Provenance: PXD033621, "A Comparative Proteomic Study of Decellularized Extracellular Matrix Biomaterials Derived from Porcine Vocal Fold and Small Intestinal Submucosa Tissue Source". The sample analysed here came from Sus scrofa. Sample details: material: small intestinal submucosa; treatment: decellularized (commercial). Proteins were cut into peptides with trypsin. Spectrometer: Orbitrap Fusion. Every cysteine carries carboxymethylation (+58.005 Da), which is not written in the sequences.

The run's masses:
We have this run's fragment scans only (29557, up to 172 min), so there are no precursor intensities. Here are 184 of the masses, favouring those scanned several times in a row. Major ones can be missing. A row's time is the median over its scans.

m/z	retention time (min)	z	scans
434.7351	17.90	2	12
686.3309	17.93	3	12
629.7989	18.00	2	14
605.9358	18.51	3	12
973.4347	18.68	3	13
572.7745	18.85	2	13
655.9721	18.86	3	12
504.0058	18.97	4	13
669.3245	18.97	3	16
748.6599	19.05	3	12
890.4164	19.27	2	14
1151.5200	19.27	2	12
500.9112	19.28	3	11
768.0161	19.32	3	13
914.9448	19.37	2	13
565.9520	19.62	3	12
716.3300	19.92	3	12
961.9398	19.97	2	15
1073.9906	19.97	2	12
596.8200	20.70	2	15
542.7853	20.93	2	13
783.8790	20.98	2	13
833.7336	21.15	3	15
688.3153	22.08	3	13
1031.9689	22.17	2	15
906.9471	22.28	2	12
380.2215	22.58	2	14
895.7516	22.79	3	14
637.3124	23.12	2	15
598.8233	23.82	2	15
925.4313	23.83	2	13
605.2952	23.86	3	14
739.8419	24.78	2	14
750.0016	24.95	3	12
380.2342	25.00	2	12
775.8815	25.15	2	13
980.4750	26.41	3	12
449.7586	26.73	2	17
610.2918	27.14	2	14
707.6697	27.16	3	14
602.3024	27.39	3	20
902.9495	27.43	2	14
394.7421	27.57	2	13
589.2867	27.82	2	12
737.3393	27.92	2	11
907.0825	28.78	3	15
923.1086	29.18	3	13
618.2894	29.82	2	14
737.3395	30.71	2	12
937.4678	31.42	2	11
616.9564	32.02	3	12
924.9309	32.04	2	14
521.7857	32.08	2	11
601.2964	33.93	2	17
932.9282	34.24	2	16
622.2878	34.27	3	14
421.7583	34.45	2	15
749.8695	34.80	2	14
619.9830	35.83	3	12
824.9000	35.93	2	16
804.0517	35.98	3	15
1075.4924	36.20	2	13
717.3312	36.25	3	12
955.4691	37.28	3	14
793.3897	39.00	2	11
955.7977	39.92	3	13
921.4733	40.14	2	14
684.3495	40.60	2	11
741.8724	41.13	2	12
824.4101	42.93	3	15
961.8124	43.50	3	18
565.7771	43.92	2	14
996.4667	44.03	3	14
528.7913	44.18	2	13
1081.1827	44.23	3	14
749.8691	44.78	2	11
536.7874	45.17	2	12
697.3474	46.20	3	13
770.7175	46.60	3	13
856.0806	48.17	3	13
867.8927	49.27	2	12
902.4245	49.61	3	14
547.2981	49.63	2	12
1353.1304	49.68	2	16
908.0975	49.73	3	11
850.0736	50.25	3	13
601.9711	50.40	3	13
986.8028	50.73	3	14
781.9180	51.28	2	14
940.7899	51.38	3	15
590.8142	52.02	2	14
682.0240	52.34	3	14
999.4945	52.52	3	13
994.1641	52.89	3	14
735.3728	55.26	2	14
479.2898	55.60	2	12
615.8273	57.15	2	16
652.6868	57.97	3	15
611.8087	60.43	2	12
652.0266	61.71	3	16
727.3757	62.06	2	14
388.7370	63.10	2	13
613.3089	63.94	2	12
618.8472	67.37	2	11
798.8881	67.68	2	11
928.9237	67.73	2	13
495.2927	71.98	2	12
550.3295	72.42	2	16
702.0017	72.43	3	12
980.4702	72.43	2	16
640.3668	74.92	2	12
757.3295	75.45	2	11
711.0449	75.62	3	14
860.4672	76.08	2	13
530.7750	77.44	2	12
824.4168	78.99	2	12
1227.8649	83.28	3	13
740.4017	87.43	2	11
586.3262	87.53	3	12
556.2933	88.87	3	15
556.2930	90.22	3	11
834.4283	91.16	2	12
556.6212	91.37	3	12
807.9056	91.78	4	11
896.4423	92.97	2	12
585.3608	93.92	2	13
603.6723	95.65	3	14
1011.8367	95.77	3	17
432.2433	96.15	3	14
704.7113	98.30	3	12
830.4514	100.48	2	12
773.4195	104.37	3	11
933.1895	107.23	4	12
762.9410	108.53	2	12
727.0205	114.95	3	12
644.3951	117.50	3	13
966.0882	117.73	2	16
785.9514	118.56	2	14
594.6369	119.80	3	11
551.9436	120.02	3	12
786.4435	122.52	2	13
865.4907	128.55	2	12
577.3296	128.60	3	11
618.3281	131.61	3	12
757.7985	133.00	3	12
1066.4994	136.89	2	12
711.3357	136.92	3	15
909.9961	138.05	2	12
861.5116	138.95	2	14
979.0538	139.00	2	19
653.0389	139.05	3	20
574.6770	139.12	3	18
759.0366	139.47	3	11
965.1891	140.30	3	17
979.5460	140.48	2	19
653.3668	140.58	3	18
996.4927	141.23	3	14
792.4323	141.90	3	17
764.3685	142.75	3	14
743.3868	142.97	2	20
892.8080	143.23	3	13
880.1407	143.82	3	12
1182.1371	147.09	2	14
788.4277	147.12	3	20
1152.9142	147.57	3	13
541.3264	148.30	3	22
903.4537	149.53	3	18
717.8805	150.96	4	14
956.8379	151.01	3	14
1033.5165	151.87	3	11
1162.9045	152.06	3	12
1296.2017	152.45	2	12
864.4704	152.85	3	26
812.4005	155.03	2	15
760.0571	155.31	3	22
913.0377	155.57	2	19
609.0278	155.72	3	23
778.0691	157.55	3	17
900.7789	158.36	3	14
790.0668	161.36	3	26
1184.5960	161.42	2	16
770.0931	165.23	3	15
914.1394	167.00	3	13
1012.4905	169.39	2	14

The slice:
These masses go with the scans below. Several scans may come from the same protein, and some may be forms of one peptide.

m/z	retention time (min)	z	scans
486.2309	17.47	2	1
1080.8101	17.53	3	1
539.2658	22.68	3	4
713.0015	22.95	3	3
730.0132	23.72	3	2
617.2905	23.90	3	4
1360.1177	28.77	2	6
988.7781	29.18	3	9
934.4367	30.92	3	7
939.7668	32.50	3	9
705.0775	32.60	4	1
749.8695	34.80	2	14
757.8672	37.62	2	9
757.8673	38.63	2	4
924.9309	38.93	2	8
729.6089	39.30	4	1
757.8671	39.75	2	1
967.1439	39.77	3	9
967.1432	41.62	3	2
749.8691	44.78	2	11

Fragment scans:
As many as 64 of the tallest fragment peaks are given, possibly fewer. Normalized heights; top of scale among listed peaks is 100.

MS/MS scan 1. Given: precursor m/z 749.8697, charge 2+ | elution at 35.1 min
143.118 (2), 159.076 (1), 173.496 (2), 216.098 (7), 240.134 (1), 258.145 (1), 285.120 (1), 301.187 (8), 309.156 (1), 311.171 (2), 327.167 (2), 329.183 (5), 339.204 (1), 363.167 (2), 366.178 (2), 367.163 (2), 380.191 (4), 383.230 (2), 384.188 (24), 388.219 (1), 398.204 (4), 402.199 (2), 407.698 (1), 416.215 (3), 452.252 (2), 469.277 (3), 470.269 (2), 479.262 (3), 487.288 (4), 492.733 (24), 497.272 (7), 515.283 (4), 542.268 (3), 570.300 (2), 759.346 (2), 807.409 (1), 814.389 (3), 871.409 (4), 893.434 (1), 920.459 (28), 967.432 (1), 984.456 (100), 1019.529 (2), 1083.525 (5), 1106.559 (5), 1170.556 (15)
Best candidate: SAGISVP(ox)GPM(ox)GPSGPR (possible) or SAGISVP(ox)GP(ox)MGPSGPR (unlikely)
Too few site-determining ions to place the modification firmly.
Protein: Collagen type I alpha 1 chain (COL1A1, A0A8D1NJM6), if the peptide is right
Fragments explained for the leading candidate:
- b2, 159.076
- b3, 216.098
- GIS-18 internal, 240.134
- GIS internal, 258.145
- a4, 301.187
- b4-18, 311.171
- b4, 329.183
- a5, 388.219
- b5-18, 398.204
- y8^2, 407.698
- b5, 416.215
- a6, 487.288
- y10^2, 492.733
- b6-18, 497.272
- b6, 515.283
- y11^2, 542.268
- y6, 570.300
- y9-64, 807.409
- y8, 814.389
- y9, 871.409
- y10-64, 920.459
- y10-17, 967.432
- y10, 984.456
- y11-64, 1019.529
- b12, 1083.525
- y12-64, 1106.559
- b13, 1170.556

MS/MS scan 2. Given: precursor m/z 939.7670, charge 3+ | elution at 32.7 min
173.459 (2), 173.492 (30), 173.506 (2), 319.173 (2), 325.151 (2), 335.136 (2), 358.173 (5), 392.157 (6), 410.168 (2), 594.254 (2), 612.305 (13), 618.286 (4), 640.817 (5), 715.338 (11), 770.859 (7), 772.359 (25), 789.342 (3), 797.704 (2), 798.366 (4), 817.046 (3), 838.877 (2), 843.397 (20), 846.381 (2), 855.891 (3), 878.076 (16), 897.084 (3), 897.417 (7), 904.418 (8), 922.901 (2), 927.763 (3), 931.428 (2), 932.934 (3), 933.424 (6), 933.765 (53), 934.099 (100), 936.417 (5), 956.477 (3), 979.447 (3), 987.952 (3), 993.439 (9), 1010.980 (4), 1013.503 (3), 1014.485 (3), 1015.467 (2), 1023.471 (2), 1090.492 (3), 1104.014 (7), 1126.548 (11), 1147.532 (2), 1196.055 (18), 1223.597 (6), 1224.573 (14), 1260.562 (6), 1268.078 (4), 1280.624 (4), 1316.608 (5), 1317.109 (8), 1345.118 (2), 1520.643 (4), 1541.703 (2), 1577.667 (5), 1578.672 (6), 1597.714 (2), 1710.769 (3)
Best candidate: QGPSGPSGERGPP(ox)GP(ox)M(ox)GPP(ox)GLAGPP(ox)GESGR (likely)
Protein: Collagen type I alpha 1 chain (COL1A1, A0A8D1NJM6), if the peptide is right
Peaks accounted for:
- y3, 319.173
- GPP(ox)G internal, 325.151
- y7^2, 358.173
- b5-17, 410.168
- b7-17, 594.254
- y13^2, 612.305
- y6, 618.286
- y14^2, 640.817
- y7, 715.338
- y16^2, 770.859
- y8, 772.359
- b17-17^2, 789.342
- y9, 843.397
- b18^2, 846.381
- y18^2, 855.891
- y28^3, 878.076
- y29^3, 897.084
- y29^3+i, 897.417
- y19^2, 904.418
- b20-17^2, 922.901
- y20^2, 932.934
- prec-18^3, 933.765
- prec-17^3, 934.099
- b10-17, 936.417
- y10, 956.477
- b21-17^2, 979.447
- b21^2, 987.952
- b11-17, 993.439
- y21^2, 1010.980
- y11, 1013.503
- b22^2, 1023.471
- b12-17, 1090.492
- y23^2, 1104.014
- y12, 1126.548
- y24^2, 1147.532
- y25^2, 1196.055
- y13, 1223.597
- y26^2, 1224.573
- b14-17, 1260.562
- y27^2, 1268.078
- y14, 1280.624
- y28^2, 1316.608
- y28^2+i, 1317.109
- y29^2, 1345.118
- b16-17, 1520.643
- b17-17, 1577.667
- b17-17+i, 1578.672
- y18, 1710.769

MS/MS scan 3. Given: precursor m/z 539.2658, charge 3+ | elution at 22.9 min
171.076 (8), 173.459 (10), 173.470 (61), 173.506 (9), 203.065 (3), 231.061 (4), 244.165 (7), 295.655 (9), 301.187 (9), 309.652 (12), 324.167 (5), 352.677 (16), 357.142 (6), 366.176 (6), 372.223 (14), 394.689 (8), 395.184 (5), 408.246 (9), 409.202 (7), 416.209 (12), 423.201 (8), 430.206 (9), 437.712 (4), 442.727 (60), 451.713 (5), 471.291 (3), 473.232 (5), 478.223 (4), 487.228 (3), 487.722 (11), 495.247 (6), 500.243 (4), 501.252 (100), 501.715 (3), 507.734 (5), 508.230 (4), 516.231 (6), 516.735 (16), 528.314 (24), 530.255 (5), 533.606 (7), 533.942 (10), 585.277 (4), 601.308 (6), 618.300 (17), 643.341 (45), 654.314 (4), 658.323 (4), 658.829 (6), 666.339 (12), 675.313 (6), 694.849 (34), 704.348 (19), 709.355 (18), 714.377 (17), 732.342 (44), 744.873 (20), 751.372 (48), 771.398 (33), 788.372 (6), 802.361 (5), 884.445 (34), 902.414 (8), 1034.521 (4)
Best candidate: GGP(ox)GSRGFP(ox)GADGVAGPK (probable)
Protein: Collagen type I alpha 1 chain (COL1A1, A0A8D1NJM6)
Peaks accounted for:
- GP(ox) internal, 171.076
- y2, 244.165
- y3, 301.187
- P(ox)GAD internal, 357.142
- y4, 372.223
- b9^2, 423.201
- y10^2, 442.727
- b10^2, 451.713
- y5, 471.291
- b11-18^2, 478.223
- b11^2, 487.228
- y16^3, 501.252
- y6, 528.314
- b7, 585.277
- P(ox)GSRGF internal, 618.300
- y7, 643.341
- y14^2, 666.339
- y15^2, 694.849
- a8, 704.348
- y8, 714.377
- b8, 732.342
- y16^2, 751.372
- y9, 771.398
- y10, 884.445
- b10, 902.414

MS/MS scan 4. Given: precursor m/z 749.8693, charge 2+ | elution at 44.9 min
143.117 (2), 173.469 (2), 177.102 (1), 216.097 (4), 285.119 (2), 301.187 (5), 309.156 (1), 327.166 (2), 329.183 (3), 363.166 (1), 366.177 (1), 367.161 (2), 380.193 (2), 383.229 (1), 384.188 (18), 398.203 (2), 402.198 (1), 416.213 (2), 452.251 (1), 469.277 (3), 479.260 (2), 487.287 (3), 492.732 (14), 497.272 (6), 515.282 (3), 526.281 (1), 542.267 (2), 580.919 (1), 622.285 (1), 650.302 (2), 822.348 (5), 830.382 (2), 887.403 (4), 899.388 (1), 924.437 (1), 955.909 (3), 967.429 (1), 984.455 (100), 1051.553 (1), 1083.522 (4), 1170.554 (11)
Best candidate: SAGISVPGPM(diox)GPSGPR (probable)
Protein: Collagen type I alpha 1 chain (COL1A1, A0A8D1NJM6)
Peaks accounted for:
- b3, 216.097
- a4, 301.187
- b4, 329.183
- b5-18, 398.203
- b5, 416.213
- a6, 487.287
- y10^2, 492.732
- b6-18, 497.272
- b6, 515.282
- y11^2, 542.267
- y8, 830.382
- y9, 887.403
- y10-17, 967.429
- y10, 984.455
- b12, 1083.522
- b13, 1170.554

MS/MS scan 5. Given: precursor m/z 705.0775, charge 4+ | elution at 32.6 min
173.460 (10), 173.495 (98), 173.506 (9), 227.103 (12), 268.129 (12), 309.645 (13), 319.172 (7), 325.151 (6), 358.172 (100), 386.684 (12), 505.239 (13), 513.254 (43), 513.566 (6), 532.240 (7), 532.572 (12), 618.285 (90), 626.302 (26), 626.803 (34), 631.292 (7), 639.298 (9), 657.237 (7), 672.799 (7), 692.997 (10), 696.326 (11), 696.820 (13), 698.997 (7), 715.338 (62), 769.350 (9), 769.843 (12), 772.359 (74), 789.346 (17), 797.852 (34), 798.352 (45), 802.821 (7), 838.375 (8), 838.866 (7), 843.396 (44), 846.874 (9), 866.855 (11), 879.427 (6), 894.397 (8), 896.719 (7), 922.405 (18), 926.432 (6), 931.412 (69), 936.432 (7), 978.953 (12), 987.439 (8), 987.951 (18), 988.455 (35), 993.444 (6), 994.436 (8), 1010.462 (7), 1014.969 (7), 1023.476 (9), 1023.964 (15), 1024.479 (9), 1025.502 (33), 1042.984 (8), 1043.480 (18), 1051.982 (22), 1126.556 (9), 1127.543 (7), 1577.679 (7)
Best candidate: QGPSGPSGERGPP(ox)GP(ox)M(ox)GPP(ox)GLAGPP(ox)GESGR (unlikely)
Protein: Collagen type I alpha 1 chain (COL1A1, A0A8D1NJM6), if the peptide is right
Peaks accounted for:
- GPP(ox) internal, 268.129
- y6^2, 309.645
- y3, 319.172
- GPP(ox)G internal, 325.151
- y7^2, 358.172
- y8^2, 386.684
- y5, 505.239
- y6, 618.285
- b14^2, 639.298
- y7, 715.338
- y8, 772.359
- b17^2, 797.852
- b17^2+i, 798.352
- y9, 843.396
- b20-18^2, 922.405
- b20^2, 931.412
- b21-18^2, 978.953
- b21^2, 987.951
- b21^2+i, 988.455
- b11-17, 993.444
- b11, 1010.462
- b22-17^2, 1014.969
- b22^2, 1023.476
- b23-18^2, 1042.984
- b23-18^2+i, 1043.480
- b23^2, 1051.982
- y12, 1126.556
- b17-17, 1577.679

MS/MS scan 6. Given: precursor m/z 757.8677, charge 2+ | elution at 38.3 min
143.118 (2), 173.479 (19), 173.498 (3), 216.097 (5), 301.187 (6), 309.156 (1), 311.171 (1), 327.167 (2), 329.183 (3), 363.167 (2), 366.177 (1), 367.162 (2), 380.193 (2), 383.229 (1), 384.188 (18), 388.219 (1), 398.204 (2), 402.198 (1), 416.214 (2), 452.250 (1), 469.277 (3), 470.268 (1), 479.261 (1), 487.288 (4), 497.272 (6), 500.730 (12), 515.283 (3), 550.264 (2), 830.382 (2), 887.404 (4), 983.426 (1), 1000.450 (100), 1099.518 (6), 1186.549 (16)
Best candidate: SAGISVP(ox)GPM(ox)GPSGP(ox)R (unlikely) or SAGISVP(ox)GPM(ox)GP(ox)SGPR (unlikely) or SAGISVP(ox)GP(ox)M(ox)GPSGPR (unlikely) or SAGISVP(ox)GPMGP(ox)SGP(ox)R (unlikely)
Too few site-determining ions to place the modification firmly.
Protein: Collagen type I alpha 1 chain (COL1A1, A0A8D1NJM6), if the peptide is right
Fragments explained for the leading candidate:
- b3, 216.097
- a4, 301.187
- b4-18, 311.171
- b4, 329.183
- a5, 388.219
- b5-18, 398.204
- b5, 416.214
- a6, 487.288
- b6-18, 497.272
- y10^2, 500.730
- b6, 515.283
- y11^2, 550.264
- y8, 830.382
- y9, 887.404
- y10-17, 983.426
- y10, 1000.450
- y11, 1099.518
- y12, 1186.549

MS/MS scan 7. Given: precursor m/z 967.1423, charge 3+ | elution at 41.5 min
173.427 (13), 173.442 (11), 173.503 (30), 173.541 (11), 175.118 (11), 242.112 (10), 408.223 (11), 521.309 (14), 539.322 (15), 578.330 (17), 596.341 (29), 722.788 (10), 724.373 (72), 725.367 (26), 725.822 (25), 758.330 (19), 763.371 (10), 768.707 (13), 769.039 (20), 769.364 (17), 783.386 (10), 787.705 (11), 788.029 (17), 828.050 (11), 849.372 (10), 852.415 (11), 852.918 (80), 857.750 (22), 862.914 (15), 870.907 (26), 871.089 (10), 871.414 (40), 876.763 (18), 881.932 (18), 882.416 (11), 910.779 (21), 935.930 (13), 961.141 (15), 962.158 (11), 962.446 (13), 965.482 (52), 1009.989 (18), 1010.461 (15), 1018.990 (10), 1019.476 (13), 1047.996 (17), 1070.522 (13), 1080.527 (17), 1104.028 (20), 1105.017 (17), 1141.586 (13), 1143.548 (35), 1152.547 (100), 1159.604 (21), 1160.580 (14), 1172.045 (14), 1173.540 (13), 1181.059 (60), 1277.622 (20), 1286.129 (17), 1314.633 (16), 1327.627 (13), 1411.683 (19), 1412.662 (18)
Best candidate: GLTGPIGPP(ox)GPAGAP(ox)GDKGETGPSGP(ox)AGPTGAR (unlikely) or GLTGPIGPP(ox)GPAGAP(ox)GDKGETGPSGPAGP(ox)TGAR (unlikely) or GLTGPIGPP(ox)GPAGAP(ox)GDKGETGP(ox)SGPAGPTGAR (unlikely)
Too few site-determining ions to place the modification firmly.
Protein: Collagen type I alpha 1 chain (COL1A1, A0A8D1NJM6), if the peptide is right
Fragments explained for the leading candidate:
- y1, 175.118
- GAP(ox) internal, 242.112
- b5-18, 408.223
- b6-18, 521.309
- b6, 539.322
- b7-18, 578.330
- b7, 596.341
- y8-18, 724.373
- y8-17, 725.367
- y19^2, 870.907
- b20-17^2, 871.414
- y30^3, 876.763
- prec-18^3, 961.141
- y11-18, 965.482
- y23-18^2, 1009.989
- y23-17^2, 1010.461
- y23^2, 1018.990
- b25-18^2, 1070.522
- y25^2, 1104.028
- b14-18, 1141.586
- y26-18^2, 1143.548
- y26^2, 1152.547
- b14, 1159.604
- y27-18^2, 1172.045
- y27^2, 1181.059
- y29-17^2, 1277.622
- y29^2, 1286.129
- y30^2, 1314.633
- y15, 1327.627

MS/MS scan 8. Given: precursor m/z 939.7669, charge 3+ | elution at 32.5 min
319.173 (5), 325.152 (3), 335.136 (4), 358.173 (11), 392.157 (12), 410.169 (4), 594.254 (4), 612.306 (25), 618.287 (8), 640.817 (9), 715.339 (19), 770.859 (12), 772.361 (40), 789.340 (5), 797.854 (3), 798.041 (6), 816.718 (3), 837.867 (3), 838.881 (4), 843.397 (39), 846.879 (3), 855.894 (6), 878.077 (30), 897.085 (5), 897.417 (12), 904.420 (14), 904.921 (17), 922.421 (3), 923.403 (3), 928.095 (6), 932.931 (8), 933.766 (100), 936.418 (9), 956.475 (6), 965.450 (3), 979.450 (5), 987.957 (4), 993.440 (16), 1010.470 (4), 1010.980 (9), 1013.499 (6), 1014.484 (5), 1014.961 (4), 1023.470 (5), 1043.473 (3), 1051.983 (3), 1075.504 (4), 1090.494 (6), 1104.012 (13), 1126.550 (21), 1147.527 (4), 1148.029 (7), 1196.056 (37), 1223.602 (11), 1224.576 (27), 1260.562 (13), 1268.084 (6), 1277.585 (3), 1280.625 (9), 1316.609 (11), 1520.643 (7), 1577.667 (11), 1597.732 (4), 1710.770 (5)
Best candidate: QGPSGPSGERGPP(ox)GP(ox)M(ox)GPP(ox)GLAGPP(ox)GESGR (likely)
Protein: Collagen type I alpha 1 chain (COL1A1, A0A8D1NJM6), if the peptide is right
Peaks accounted for:
- y3, 319.173
- GPP(ox)G internal, 325.152
- y7^2, 358.173
- b5-17, 410.169
- b7-17, 594.254
- y13^2, 612.306
- y6, 618.287
- y14^2, 640.817
- y7, 715.339
- y16^2, 770.859
- y8, 772.361
- b17-17^2, 789.340
- b17^2, 797.854
- b18-17^2, 837.867
- y9, 843.397
- y18^2, 855.894
- y28^3, 878.077
- y29^3, 897.085
- y29^3+i, 897.417
- y19^2, 904.420
- y19^2+i, 904.921
- y20^2, 932.931
- prec-18^3, 933.766
- b10-17, 936.418
- y10, 956.475
- b21-17^2, 979.450
- b21^2, 987.957
- b11-17, 993.440
- b11, 1010.470
- y21^2, 1010.980
- y11, 1013.499
- b22-17^2, 1014.961
- b22^2, 1023.470
- b23-17^2, 1043.473
- b23^2, 1051.983
- y22^2, 1075.504
- b12-17, 1090.494
- y23^2, 1104.012
- y12, 1126.550
- y24^2, 1147.527
- b25-18^2, 1148.029
- y25^2, 1196.056
- y13, 1223.602
- y26^2, 1224.576
- b14-17, 1260.562
- y27^2, 1268.084
- b14, 1277.585
- y14, 1280.625
- y28^2, 1316.609
- b16-17, 1520.643
- b17-17, 1577.667
- y17, 1597.732
- y18, 1710.770

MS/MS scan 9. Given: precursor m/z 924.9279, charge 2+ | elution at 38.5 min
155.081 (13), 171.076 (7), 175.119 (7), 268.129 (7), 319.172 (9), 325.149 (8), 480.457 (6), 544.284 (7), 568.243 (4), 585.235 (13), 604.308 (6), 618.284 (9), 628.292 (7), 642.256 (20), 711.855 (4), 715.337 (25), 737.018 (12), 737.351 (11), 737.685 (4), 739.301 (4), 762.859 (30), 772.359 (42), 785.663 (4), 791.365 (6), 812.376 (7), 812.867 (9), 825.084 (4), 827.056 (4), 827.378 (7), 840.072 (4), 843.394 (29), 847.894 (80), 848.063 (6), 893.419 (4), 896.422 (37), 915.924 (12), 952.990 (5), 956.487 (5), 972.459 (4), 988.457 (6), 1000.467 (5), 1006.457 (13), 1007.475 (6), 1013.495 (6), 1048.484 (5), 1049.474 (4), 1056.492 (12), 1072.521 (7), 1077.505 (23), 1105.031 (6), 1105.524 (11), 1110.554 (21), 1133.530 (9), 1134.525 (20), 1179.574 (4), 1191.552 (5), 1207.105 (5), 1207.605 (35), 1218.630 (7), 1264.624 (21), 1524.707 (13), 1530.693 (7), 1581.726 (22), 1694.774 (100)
Best candidate: GPP(ox)GP(ox)M(ox)GPPGLAGPP(ox)GESGR (likely)
Protein: Collagen type I alpha 1 chain (COL1A1, A0A8D1NJM6), if the peptide is right
Peaks accounted for:
- b2, 155.081
- P(ox)G internal, 171.076
- y1, 175.119
- b3, 268.129
- y3, 319.172
- b4, 325.149
- b6, 585.235
- y13^2, 604.308
- y6, 618.284
- b7, 642.256
- y7, 715.337
- b8, 739.301
- y16^2, 762.859
- y8, 772.359
- y17^2, 791.365
- y9, 843.394
- y18^2, 847.894
- y19^2, 896.422
- prec-18^2, 915.924
- y10, 956.487
- b11-18, 988.457
- b11, 1006.457
- y11, 1013.495
- b12, 1077.505
- y12, 1110.554
- b13, 1134.525
- y13, 1207.605
- y14, 1264.624
- y16, 1524.707
- b17, 1530.693
- y17, 1581.726
- y18, 1694.774

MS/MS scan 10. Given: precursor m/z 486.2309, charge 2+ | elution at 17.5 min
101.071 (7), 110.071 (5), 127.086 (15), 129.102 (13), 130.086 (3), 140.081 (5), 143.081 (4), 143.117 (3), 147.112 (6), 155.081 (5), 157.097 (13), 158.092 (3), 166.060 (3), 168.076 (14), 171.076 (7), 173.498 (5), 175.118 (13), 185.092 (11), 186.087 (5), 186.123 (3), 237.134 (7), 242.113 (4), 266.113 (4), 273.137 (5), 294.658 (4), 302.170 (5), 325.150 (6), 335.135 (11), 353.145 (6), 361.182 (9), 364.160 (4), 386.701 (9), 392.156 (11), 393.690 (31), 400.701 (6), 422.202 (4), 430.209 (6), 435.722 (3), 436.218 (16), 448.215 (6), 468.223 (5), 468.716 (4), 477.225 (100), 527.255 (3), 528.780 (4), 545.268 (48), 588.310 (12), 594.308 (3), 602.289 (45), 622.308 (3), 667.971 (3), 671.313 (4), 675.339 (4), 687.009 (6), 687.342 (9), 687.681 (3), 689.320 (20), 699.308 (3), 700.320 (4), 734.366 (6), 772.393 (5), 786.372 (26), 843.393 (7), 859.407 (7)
Best candidate: QGPSGPSGER (confident)
Protein: Collagen type I alpha 1 chain (COL1A1, A0A8D1NJM6)
Peaks accounted for:
- a1, 101.071
- GP-28 internal, 127.086
- GP internal, 155.081
- PS-28 internal, 157.097
- a2, 158.092
- b2-18, 168.076
- y1, 175.118
- PS internal, 185.092
- b2, 186.087
- GPS internal, 242.113
- b3-17, 266.113
- y5^2, 273.137
- b4-17, 353.145
- y3, 361.182
- y8^2, 393.690
- y9^2, 422.202
- y4, 448.215
- prec-18^2, 477.225
- y5-18, 527.255
- y5, 545.268
- y6, 602.289
- y7-18, 671.313
- y7, 689.320
- y8, 786.372
- y9, 843.393

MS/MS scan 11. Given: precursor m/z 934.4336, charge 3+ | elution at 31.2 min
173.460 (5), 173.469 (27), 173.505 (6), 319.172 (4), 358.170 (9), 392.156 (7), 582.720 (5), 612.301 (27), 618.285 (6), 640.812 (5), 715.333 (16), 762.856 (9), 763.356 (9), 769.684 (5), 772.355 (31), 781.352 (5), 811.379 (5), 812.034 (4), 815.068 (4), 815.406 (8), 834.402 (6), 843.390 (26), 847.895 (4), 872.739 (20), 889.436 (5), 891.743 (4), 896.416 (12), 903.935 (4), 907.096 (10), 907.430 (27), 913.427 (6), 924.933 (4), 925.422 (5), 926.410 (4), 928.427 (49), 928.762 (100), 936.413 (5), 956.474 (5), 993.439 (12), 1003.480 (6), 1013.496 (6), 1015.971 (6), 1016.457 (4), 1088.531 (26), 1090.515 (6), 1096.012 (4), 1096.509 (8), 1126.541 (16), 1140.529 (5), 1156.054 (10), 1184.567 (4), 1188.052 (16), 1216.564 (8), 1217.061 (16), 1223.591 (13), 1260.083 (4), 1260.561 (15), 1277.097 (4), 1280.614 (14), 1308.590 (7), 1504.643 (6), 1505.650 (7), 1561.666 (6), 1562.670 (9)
Best candidate: QGPSGPSGERGPP(ox)GP(ox)MGPP(ox)GLAGPP(ox)GESGR (possible) or QGPSGPSGERGPP(ox)GPM(ox)GPP(ox)GLAGPP(ox)GESGR (unlikely)
Too few site-determining ions to place the modification firmly.
Protein: Collagen type I alpha 1 chain (COL1A1, A0A8D1NJM6), if the peptide is right
Fragments explained for the leading candidate:
- y3, 319.172
- y7^2, 358.170
- y13^2, 612.301
- y6, 618.285
- y14^2, 640.812
- y7, 715.333
- y16^2, 762.856
- y16^2+i, 763.356
- y8, 772.355
- y9, 843.390
- y18^2, 847.895
- y28^3, 872.739
- y29^3, 891.743
- y19^2, 896.416
- y20^2, 924.933
- prec-18^3, 928.427
- prec-17^3, 928.762
- b10-17, 936.413
- y10, 956.474
- b11-17, 993.439
- y11, 1013.496
- y23^2, 1096.012
- y23^2+i, 1096.509
- y12, 1126.541
- b25-17^2, 1140.529
- y25^2, 1188.052
- y26^2, 1216.564
- y26^2+i, 1217.061
- y13, 1223.591
- y27^2, 1260.083
- b14-17, 1260.561
- y14, 1280.614
- y28^2, 1308.590
- b16-17, 1504.643
- b16-17+i, 1505.650
- b17-17, 1561.666
- b17-17+i, 1562.670

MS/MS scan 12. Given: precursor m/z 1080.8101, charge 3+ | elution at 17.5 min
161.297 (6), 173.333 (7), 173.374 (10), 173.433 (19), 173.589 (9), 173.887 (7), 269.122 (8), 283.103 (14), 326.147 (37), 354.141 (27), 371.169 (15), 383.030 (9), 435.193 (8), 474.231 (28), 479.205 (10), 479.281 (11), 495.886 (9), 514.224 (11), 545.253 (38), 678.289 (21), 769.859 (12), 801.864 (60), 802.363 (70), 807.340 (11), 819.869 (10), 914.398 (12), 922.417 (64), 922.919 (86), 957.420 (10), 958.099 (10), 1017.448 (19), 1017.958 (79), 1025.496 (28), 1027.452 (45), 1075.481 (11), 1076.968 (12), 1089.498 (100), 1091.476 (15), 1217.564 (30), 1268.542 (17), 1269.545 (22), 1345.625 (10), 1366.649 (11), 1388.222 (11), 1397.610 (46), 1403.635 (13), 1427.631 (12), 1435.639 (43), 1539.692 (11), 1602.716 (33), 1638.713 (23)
Best candidate: GANGAP(ox)GNDGAKGDAGAP(ox)GAP(ox)GSQGAP(ox)GLQGM(ox)P(ox)GER (unlikely)
Protein: Collagen type I alpha 1 chain (COL1A1, A0A8D1NJM6), if the peptide is right
Peaks accounted for:
- b4-17, 283.103
- b5-17, 354.141
- b5, 371.169
- y4, 474.231
- P(ox)GSQGA internal, 514.224
- y10^2, 545.253
- y6, 678.289
- y16^2, 801.864
- y16^2+i, 802.363
- b20^2, 819.869
- y19^2, 922.417
- y19^2+i, 922.919
- y10-64, 1025.496
- y10, 1089.498
- y12, 1217.564
- b15, 1269.545
- y13, 1345.625
- b17, 1397.610
- y31-64^2, 1403.635
- y31^2, 1435.639
- y16, 1602.716
- b20, 1638.713

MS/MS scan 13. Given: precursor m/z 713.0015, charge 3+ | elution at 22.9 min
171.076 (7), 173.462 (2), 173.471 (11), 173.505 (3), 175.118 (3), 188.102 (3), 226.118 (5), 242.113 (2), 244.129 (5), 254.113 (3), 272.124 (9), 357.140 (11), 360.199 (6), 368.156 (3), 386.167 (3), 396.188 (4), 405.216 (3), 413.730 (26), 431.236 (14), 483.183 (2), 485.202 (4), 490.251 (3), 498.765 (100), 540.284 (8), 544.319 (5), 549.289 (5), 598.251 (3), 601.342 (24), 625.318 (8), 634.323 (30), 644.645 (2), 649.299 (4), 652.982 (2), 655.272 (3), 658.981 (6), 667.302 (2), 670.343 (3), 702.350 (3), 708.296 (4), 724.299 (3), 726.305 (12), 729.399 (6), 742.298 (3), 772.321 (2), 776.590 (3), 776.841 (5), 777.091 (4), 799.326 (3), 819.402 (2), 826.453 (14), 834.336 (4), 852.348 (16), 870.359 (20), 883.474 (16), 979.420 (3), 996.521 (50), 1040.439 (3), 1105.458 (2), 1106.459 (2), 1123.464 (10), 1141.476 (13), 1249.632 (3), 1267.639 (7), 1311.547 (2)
Best candidate: GSP(ox)GADGP(ox)AGAP(ox)GTP(ox)GPQGIAGQR (possible)
Protein: Collagen type I alpha 1 chain (COL1A1, A0A8D1NJM6), if the peptide is right
Peaks accounted for:
- P(ox)G internal, 171.076
- y1, 175.118
- PQ internal, 226.118
- P(ox)GA internal, 242.113
- P(ox)GT-18 internal, 254.113
- P(ox)GT internal, 272.124
- P(ox)GAD internal, 357.140
- y3, 360.199
- b5-18, 368.156
- b5, 386.167
- P(ox)GPQ internal, 396.188
- y8-17^2, 405.216
- y8^2, 413.730
- y4, 431.236
- b6-18, 483.183
- y10-17^2, 490.251
- y10^2, 498.765
- y11-18^2, 540.284
- y5, 544.319
- y11^2, 549.289
- y6, 601.342
- y13-18^2, 625.318
- y13^2, 634.323
- y7, 729.399
- b9, 742.298
- b10, 799.326
- y8, 826.453
- b11-18, 852.348
- b11, 870.359
- y9, 883.474
- y10, 996.521
- b14-18, 1123.464
- b14, 1141.476
- y13-18, 1249.632
- y13, 1267.639
- b16, 1311.547

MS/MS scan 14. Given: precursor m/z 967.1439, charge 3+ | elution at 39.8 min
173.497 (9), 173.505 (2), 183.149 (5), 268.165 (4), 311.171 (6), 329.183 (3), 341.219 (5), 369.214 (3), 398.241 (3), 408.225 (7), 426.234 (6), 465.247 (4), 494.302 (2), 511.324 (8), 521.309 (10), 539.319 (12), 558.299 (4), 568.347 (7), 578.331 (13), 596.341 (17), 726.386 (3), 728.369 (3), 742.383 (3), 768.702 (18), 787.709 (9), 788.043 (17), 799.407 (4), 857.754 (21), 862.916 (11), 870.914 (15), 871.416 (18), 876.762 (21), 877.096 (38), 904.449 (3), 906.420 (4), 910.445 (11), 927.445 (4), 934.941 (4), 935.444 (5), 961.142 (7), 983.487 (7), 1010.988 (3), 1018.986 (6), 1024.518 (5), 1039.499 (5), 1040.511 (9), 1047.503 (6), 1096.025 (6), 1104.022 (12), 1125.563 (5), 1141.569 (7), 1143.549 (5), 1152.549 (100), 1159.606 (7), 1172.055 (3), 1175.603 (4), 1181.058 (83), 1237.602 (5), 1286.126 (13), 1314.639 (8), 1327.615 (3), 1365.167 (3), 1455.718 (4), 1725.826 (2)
Best candidate: GLTGPIGPP(ox)GPAGAP(ox)GDKGETGPSGP(ox)AGPTGAR (likely)
Protein: Collagen type I alpha 1 chain (COL1A1, A0A8D1NJM6), if the peptide is right
Peaks accounted for:
- GPI internal, 268.165
- b4-18, 311.171
- b4, 329.183
- LTGP internal, 369.214
- a5, 398.241
- b5-18, 408.225
- b5, 426.234
- a6, 511.324
- b6-18, 521.309
- b6, 539.319
- y6, 558.299
- a7, 568.347
- b7-18, 578.331
- b7, 596.341
- y16^2, 728.369
- y8, 742.383
- y9, 799.407
- y19^2, 870.914
- b20-17^2, 871.416
- y30^3, 876.762
- y30^3+i, 877.096
- y31^3, 910.445
- y21^2, 934.941
- y21^2+i, 935.444
- prec-18^3, 961.142
- y11, 983.487
- y23^2, 1018.986
- y12, 1040.511
- y24^2, 1047.503
- y25^2, 1104.022
- y13, 1141.569
- y26-18^2, 1143.549
- y26^2, 1152.549
- b14, 1159.606
- y27-18^2, 1172.055
- y27^2, 1181.058
- y28^2, 1237.602
- y29^2, 1286.126
- y30^2, 1314.639
- y15, 1327.615
- y31^2, 1365.167
- y16, 1455.718

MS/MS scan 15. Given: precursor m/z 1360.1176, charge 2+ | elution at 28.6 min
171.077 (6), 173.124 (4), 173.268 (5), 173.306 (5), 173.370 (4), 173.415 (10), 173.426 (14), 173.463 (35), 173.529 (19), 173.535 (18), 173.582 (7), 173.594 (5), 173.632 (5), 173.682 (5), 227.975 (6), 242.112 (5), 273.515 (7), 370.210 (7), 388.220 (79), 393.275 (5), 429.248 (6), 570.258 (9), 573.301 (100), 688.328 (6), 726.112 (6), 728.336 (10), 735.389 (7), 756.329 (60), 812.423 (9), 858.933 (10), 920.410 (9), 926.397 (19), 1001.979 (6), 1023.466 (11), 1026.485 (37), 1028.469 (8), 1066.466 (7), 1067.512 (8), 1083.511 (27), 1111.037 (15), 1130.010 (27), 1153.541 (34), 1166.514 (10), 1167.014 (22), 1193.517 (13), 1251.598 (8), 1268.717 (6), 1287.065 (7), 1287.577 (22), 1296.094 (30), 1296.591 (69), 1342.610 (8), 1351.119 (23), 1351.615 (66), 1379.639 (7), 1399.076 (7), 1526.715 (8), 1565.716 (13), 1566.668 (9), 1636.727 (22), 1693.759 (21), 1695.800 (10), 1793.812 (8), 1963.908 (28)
Best candidate: GAP(ox)GDRGEP(ox)GPP(ox)GPAGFAGPP(ox)GADGQP(ox)GAK (likely)
Protein: Collagen type I alpha 1 chain (COL1A1, A0A8D1NJM6), if the peptide is right
Peaks accounted for:
- P(ox)G internal, 171.077
- b3, 242.112
- y4-18, 370.210
- y4, 388.220
- b6, 570.258
- y6, 573.301
- y7, 688.328
- a8, 728.336
- b8, 756.329
- b10, 926.397
- b11, 1023.466
- y11, 1026.485
- y12-17, 1066.466
- y12, 1083.511
- y25^2, 1153.541
- b26^2, 1166.514
- b26^2+i, 1167.014
- b13, 1193.517
- b29^2, 1287.065
- y28-17^2, 1287.577
- y28^2, 1296.094
- y28^2+i, 1296.591
- prec-18^2, 1351.119
- prec-17^2, 1351.615
- y17, 1526.715
- b17, 1565.716
- b18, 1636.727
- b19, 1693.759
- y20, 1793.812
- y22, 1963.908

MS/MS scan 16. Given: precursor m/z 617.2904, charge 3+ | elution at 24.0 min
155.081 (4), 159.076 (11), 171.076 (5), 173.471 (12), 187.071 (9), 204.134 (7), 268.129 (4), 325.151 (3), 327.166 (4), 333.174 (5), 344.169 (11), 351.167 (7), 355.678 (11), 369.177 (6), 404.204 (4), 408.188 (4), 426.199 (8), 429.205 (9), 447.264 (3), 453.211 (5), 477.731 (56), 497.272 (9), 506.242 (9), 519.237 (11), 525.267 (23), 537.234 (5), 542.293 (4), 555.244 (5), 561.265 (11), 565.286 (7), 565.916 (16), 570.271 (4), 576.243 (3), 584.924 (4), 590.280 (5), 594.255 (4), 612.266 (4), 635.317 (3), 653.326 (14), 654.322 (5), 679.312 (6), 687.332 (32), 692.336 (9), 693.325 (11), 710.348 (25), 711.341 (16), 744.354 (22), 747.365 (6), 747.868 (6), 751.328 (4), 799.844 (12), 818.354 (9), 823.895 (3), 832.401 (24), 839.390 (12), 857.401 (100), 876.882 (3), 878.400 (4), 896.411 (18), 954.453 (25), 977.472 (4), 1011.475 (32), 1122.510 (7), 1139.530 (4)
Best candidate: GEP(ox)GPTGVQGPP(ox)GPAGEEGK (likely)
Protein: Collagen type I alpha 1 chain (COL1A1, A0A8D1NJM6), if the peptide is right
Peaks accounted for:
- GP internal, 155.081
- a2, 159.076
- P(ox)G internal, 171.076
- b2, 187.071
- y2, 204.134
- P(ox)GP internal, 268.129
- GPP(ox)G internal, 325.151
- y3, 333.174
- y7^2, 344.169
- P(ox)GPT internal, 369.177
- P(ox)GPTG internal, 426.199
- y9^2, 429.205
- y10^2, 477.731
- y11^2, 506.242
- y5, 519.237
- P(ox)GPTGV internal, 525.267
- b6-18, 537.234
- b6, 555.244
- y12-18^2, 561.265
- y12^2, 570.271
- y6, 590.280
- b7-18, 594.255
- b7, 612.266
- y7, 687.332
- b8-18, 693.325
- y8, 744.354
- y16^2, 747.365
- y16^2+i, 747.868
- y18-17^2, 823.895
- y18^2, 832.401
- b9, 839.390
- y9, 857.401
- b10-18, 878.400
- b10, 896.411
- y10, 954.453
- y11, 1011.475
- y12-17, 1122.510
- y12, 1139.530

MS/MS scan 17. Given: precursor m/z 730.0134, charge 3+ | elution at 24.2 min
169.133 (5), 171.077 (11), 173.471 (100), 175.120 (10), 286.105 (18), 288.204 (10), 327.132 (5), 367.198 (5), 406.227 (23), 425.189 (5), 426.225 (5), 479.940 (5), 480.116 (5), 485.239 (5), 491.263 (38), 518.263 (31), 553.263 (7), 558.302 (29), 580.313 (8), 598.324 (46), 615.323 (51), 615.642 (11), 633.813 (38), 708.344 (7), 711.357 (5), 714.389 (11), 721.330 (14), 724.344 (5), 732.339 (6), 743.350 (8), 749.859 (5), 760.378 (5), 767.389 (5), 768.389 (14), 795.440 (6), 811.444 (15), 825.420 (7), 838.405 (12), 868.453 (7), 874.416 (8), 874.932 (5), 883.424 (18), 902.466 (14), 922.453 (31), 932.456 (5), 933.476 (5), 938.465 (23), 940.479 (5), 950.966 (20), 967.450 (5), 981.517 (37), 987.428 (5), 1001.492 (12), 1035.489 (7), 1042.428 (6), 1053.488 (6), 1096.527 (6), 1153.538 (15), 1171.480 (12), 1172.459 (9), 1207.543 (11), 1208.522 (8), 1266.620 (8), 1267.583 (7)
Best candidate: GETGPAGRP(ox)GEAGPP(ox)GPP(ox)GPAGEK (unlikely)
Protein: Collagen type I alpha 1 chain (COL1A1, A0A8D1NJM6), if the peptide is right
Peaks accounted for:
- b4-18, 327.132
- y11^2, 518.263
- y6, 558.302
- b8-18, 708.344
- prec-17^3, 724.344
- y8, 768.389
- y9, 825.420
- y18^2, 838.405
- y20^2, 922.453
- y10, 938.465
- y21^2, 950.966
- y22^2, 1001.492
- b12, 1096.527
- b13, 1153.538

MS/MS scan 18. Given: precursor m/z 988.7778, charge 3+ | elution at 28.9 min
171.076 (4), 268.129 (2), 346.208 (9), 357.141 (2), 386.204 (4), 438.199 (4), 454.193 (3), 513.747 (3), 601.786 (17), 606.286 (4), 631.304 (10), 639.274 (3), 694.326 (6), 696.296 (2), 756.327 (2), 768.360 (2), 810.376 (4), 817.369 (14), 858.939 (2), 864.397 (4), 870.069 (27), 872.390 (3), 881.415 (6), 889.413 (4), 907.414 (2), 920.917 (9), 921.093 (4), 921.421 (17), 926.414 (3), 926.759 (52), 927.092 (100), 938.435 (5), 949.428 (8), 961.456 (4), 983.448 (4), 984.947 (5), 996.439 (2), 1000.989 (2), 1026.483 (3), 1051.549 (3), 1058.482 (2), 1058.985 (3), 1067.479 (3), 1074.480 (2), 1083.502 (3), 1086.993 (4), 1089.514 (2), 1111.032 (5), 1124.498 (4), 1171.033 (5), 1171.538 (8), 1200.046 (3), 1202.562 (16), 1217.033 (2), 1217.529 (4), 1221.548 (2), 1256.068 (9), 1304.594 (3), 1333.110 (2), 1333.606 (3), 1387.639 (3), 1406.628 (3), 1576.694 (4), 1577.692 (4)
Best candidate: GEP(ox)GPP(ox)GPAGFAGP(ox)P(ox)GADGQP(ox)GAKGEP(ox)GDAGAK (unlikely)
Protein: Collagen type I alpha 1 chain (COL1A1, A0A8D1NJM6), if the peptide is right
Peaks accounted for:
- P(ox)GP internal, 268.129
- y4, 346.208
- b4, 357.141
- AKGE internal, 386.204
- P(ox)GPP(ox)G internal, 438.199
- b5, 454.193
- y7, 631.304
- y9, 817.369
- y19^2, 864.397
- y20^2, 920.917
- y20^2+i, 921.421
- y31^3, 926.759
- y31^3+i, 927.092
- y21^2, 949.428
- y22^2, 984.947
- b11, 996.439
- y23^2, 1058.482
- y23^2+i, 1058.985
- b12, 1067.479
- b24^2, 1074.480
- y24^2, 1086.993
- b13, 1124.498
- y26^2, 1171.033
- y26^2+i, 1171.538
- y28^2, 1256.068
- y29^2, 1304.594
- y30^2, 1333.110
- y30^2+i, 1333.606

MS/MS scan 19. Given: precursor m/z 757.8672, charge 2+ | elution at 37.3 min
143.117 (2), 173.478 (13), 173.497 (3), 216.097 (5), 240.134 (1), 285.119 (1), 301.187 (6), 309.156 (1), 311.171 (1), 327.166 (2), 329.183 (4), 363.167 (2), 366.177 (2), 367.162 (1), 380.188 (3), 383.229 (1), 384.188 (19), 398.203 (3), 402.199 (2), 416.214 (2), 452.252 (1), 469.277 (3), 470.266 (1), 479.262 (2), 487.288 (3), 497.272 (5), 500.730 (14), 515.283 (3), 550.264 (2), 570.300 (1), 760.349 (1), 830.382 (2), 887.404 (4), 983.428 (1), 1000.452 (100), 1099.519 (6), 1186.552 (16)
Relative to scan 4, this peptide measures about 16.00 Da heavier. Shared peaks include that scan's b3, b4, b5, b6, y8 and y9. Shifted by that mass, divided by the ion's charge: scan 4's b12 to 1099.519, b13 to 1186.552, y10 to 1000.452, y10^2 to 500.730, y11^2 to 550.264.
Best candidate: SAGISVP(ox)GP(ox)M(ox)GPSGPR (likely)
Protein: Collagen type I alpha 1 chain (COL1A1, A0A8D1NJM6), if the peptide is right
Peaks accounted for:
- b3, 216.097
- a4, 301.187
- b4-18, 311.171
- b4, 329.183
- b5-18, 398.203
- b5, 416.214
- a6, 487.288
- b6-18, 497.272
- y10^2, 500.730
- b6, 515.283
- y11^2, 550.264
- y6, 570.300
- y8, 830.382
- y9, 887.404
- y10-17, 983.428
- y10, 1000.452
- b12, 1099.519
- b13, 1186.552

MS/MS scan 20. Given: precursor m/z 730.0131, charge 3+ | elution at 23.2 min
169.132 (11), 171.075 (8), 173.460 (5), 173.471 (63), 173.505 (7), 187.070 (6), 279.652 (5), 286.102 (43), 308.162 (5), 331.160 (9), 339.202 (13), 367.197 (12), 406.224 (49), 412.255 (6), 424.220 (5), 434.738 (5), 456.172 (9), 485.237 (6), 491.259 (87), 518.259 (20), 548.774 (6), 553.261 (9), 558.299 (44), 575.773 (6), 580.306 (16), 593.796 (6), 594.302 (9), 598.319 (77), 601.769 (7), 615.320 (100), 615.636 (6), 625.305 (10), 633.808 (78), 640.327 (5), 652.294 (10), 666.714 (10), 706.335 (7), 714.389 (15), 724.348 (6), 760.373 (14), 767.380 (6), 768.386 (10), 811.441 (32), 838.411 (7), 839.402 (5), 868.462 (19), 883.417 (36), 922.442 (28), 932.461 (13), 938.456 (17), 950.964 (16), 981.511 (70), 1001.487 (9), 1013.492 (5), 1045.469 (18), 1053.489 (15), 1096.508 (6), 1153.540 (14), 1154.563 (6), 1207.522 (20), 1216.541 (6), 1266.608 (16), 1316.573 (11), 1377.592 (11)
Best candidate: GETGPAGRP(ox)GEAGPP(ox)GPP(ox)GPAGEK (unlikely)
Protein: Collagen type I alpha 1 chain (COL1A1, A0A8D1NJM6), if the peptide is right
Peaks accounted for:
- b2, 187.070
- y6^2, 279.652
- y11^2, 518.259
- y6, 558.299
- prec-17^3, 724.348
- y8, 768.386
- y18^2, 838.411
- b9, 839.402
- y20^2, 922.442
- y10, 938.456
- y21^2, 950.964
- y22^2, 1001.487
- b12, 1096.508
- b13, 1153.540

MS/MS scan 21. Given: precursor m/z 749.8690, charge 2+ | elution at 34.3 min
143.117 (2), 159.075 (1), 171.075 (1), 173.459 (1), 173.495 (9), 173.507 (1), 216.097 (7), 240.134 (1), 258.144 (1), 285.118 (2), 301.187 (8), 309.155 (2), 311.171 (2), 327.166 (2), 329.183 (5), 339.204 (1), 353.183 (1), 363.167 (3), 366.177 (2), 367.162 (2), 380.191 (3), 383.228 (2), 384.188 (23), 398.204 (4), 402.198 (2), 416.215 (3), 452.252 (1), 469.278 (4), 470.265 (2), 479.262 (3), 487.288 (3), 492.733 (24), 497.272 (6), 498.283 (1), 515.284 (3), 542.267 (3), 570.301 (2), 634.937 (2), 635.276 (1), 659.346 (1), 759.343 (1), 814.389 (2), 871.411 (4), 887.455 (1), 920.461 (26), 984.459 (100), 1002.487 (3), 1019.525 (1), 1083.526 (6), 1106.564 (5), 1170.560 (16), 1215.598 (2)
Same precursor as scan 4, but 11 min earlier. A modification may sit on another residue here, which would move the fragments between the two sites. Shared peaks include scan 4's b3, b4, b5, b6, b12, y10, y10^2 and y11^2.
Best candidate: SAGISVP(ox)GPM(ox)GPSGPR (likely) or SAGISVP(ox)GP(ox)MGPSGPR (unlikely)
Too few site-determining ions to place the modification firmly.
Protein: Collagen type I alpha 1 chain (COL1A1, A0A8D1NJM6)
Fragments explained for the leading candidate:
- b2, 159.075
- P(ox)G internal, 171.075
- b3, 216.097
- GIS-18 internal, 240.134
- GIS internal, 258.144
- a4, 301.187
- b4-18, 311.171
- b4, 329.183
- b5-18, 398.204
- b5, 416.215
- a6, 487.288
- y10^2, 492.733
- b6-18, 497.272
- b6, 515.284
- y11^2, 542.267
- y6, 570.301
- y8, 814.389
- y9, 871.411
- y10-64, 920.461
- y10, 984.459
- y11-64, 1019.525
- b12, 1083.526
- y12-64, 1106.564

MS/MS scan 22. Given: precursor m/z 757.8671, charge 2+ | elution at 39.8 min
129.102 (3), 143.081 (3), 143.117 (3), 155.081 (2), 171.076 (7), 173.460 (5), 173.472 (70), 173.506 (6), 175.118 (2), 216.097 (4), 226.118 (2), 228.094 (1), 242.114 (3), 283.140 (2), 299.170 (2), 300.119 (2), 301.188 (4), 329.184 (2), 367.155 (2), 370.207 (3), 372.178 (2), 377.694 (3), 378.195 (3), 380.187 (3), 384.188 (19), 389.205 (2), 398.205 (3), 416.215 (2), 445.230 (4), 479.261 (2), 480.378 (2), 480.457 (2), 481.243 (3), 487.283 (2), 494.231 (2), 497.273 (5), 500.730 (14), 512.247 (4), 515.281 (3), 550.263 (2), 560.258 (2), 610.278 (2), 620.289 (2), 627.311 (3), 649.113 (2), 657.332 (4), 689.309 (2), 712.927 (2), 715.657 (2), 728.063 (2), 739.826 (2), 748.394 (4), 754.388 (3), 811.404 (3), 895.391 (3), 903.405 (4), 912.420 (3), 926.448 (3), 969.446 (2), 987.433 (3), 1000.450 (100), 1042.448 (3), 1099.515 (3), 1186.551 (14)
Best candidate: SAGISVP(ox)GPM(ox)GPSGP(ox)R (unlikely) or SAGISVP(ox)GPM(ox)GP(ox)SGPR (unlikely) or SAGISVPGP(ox)M(ox)GP(ox)SGPR (unlikely) or SAGISVPGP(ox)M(ox)GPSGP(ox)R (unlikely)
Too few site-determining ions to place the modification firmly.
Protein: Collagen type I alpha 1 chain (COL1A1, A0A8D1NJM6), if the peptide is right
Fragments explained for the leading candidate:
- P(ox)G-28 internal, 143.081
- GP internal, 155.081
- P(ox)G internal, 171.076
- y1, 175.118
- b3, 216.097
- GPS internal, 242.114
- a4, 301.188
- b4, 329.184
- b5-18, 398.205
- b5, 416.215
- b6-18, 497.273
- y10^2, 500.730
- y5-17, 512.247
- b6, 515.281
- y11^2, 550.263
- y10, 1000.450
- y11, 1099.515
- y12, 1186.551

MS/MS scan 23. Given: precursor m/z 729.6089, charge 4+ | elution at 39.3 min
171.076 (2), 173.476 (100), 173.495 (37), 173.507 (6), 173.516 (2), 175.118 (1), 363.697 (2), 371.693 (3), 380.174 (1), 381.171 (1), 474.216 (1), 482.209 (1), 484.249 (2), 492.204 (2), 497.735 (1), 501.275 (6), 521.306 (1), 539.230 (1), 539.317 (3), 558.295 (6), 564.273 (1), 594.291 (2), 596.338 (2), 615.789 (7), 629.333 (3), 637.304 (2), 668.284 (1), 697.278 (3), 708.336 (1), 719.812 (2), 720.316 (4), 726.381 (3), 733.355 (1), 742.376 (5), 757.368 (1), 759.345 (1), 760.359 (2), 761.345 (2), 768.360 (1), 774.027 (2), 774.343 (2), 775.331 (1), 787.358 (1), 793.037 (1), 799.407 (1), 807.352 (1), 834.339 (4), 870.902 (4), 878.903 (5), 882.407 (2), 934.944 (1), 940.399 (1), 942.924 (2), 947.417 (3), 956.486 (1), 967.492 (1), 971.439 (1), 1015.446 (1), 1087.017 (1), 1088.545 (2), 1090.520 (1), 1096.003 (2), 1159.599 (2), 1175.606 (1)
Best candidate: GLTGPIGPP(ox)GPAGAP(ox)GDKGETGP(ox)SGP(ox)AGPTGAR (unlikely) or GLTGPIGP(ox)P(ox)GPAGAP(ox)GDKGETGPSGP(ox)AGPTGAR (unlikely) or GLTGPIGPP(ox)GP(ox)AGAP(ox)GDKGETGPSGP(ox)AGPTGAR (unlikely)
Too few site-determining ions to place the modification firmly.
Protein: Collagen type I alpha 1 chain (COL1A1, A0A8D1NJM6), if the peptide is right
Fragments explained for the leading candidate:
- y1, 175.118
- y8^2, 371.693
- y5-17, 484.249
- y5, 501.275
- b6-18, 521.306
- b6, 539.317
- y6, 558.295
- b7, 596.338
- y7, 629.333
- y8, 742.376
- y26^3, 774.027
- y27^3, 793.037
- y9, 799.407
- y19^2, 878.903
- y21^2, 942.924
- b14, 1159.599

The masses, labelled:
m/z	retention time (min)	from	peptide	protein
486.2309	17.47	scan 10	QGPSGPSGER	COL1A1
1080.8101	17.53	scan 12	GANGAP(ox)GNDGAKGDAGAP(ox)GAP(ox)GSQGAP(ox)GLQGM(ox)P(ox)GER (only a guess)	COL1A1, if the peptide is right
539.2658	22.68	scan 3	GGP(ox)GSRGFP(ox)GADGVAGPK	COL1A1
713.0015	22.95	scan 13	GSP(ox)GADGP(ox)AGAP(ox)GTP(ox)GPQGIAGQR (uncertain)	COL1A1, if the peptide is right
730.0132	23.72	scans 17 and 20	GETGPAGRP(ox)GEAGPP(ox)GPP(ox)GPAGEK (only a guess)	COL1A1, if the peptide is right
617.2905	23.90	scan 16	GEP(ox)GPTGVQGPP(ox)GPAGEEGK (uncertain)	COL1A1, if the peptide is right
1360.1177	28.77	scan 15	GAP(ox)GDRGEP(ox)GPP(ox)GPAGFAGPP(ox)GADGQP(ox)GAK (uncertain)	COL1A1, if the peptide is right
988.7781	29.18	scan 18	GEP(ox)GPP(ox)GPAGFAGP(ox)P(ox)GADGQP(ox)GAKGEP(ox)GDAGAK (only a guess)	COL1A1, if the peptide is right
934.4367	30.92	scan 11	QGPSGPSGERGPP(ox)GP(ox)MGPP(ox)GLAGPP(ox)GESGR (only a guess)	COL1A1, if the peptide is right
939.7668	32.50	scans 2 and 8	QGPSGPSGERGPP(ox)GP(ox)M(ox)GPP(ox)GLAGPP(ox)GESGR (uncertain)	COL1A1, if the peptide is right
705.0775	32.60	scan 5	QGPSGPSGERGPP(ox)GP(ox)M(ox)GPP(ox)GLAGPP(ox)GESGR (only a guess)	COL1A1, if the peptide is right
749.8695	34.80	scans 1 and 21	SAGISVP(ox)GPM(ox)GPSGPR (site uncertain)	COL1A1
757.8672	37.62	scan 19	SAGISVP(ox)GP(ox)M(ox)GPSGPR (uncertain)	COL1A1, if the peptide is right
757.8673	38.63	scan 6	SAGISVP(ox)GPM(ox)GPSGP(ox)R (only a guess)	COL1A1, if the peptide is right
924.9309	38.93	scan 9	GPP(ox)GP(ox)M(ox)GPPGLAGPP(ox)GESGR (uncertain)	COL1A1, if the peptide is right
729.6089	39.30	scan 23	GLTGPIGPP(ox)GPAGAP(ox)GDKGETGP(ox)SGP(ox)AGPTGAR (only a guess)	COL1A1, if the peptide is right
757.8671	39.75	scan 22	SAGISVP(ox)GPM(ox)GPSGP(ox)R (only a guess)	COL1A1, if the peptide is right
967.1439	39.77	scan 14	GLTGPIGPP(ox)GPAGAP(ox)GDKGETGPSGP(ox)AGPTGAR (uncertain)	COL1A1, if the peptide is right
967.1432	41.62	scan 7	GLTGPIGPP(ox)GPAGAP(ox)GDKGETGPSGP(ox)AGPTGAR (only a guess)	COL1A1, if the peptide is right
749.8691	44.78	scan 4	SAGISVPGPM(diox)GPSGPR	COL1A1

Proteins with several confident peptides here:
- Scans 3, 4, 10 and 21: 3 peptides of Collagen type I alpha 1 chain (COL1A1, A0A8D1NJM6). These scans cover residues 174-189, 490-507 and 987-996 of its 1486 residues. Scans 1, 2, 5, 6, 7, 8, 9, 11, 12, 13, 14, 15, 16, 17, 18, 19, 20, 22 and 23 may belong here too.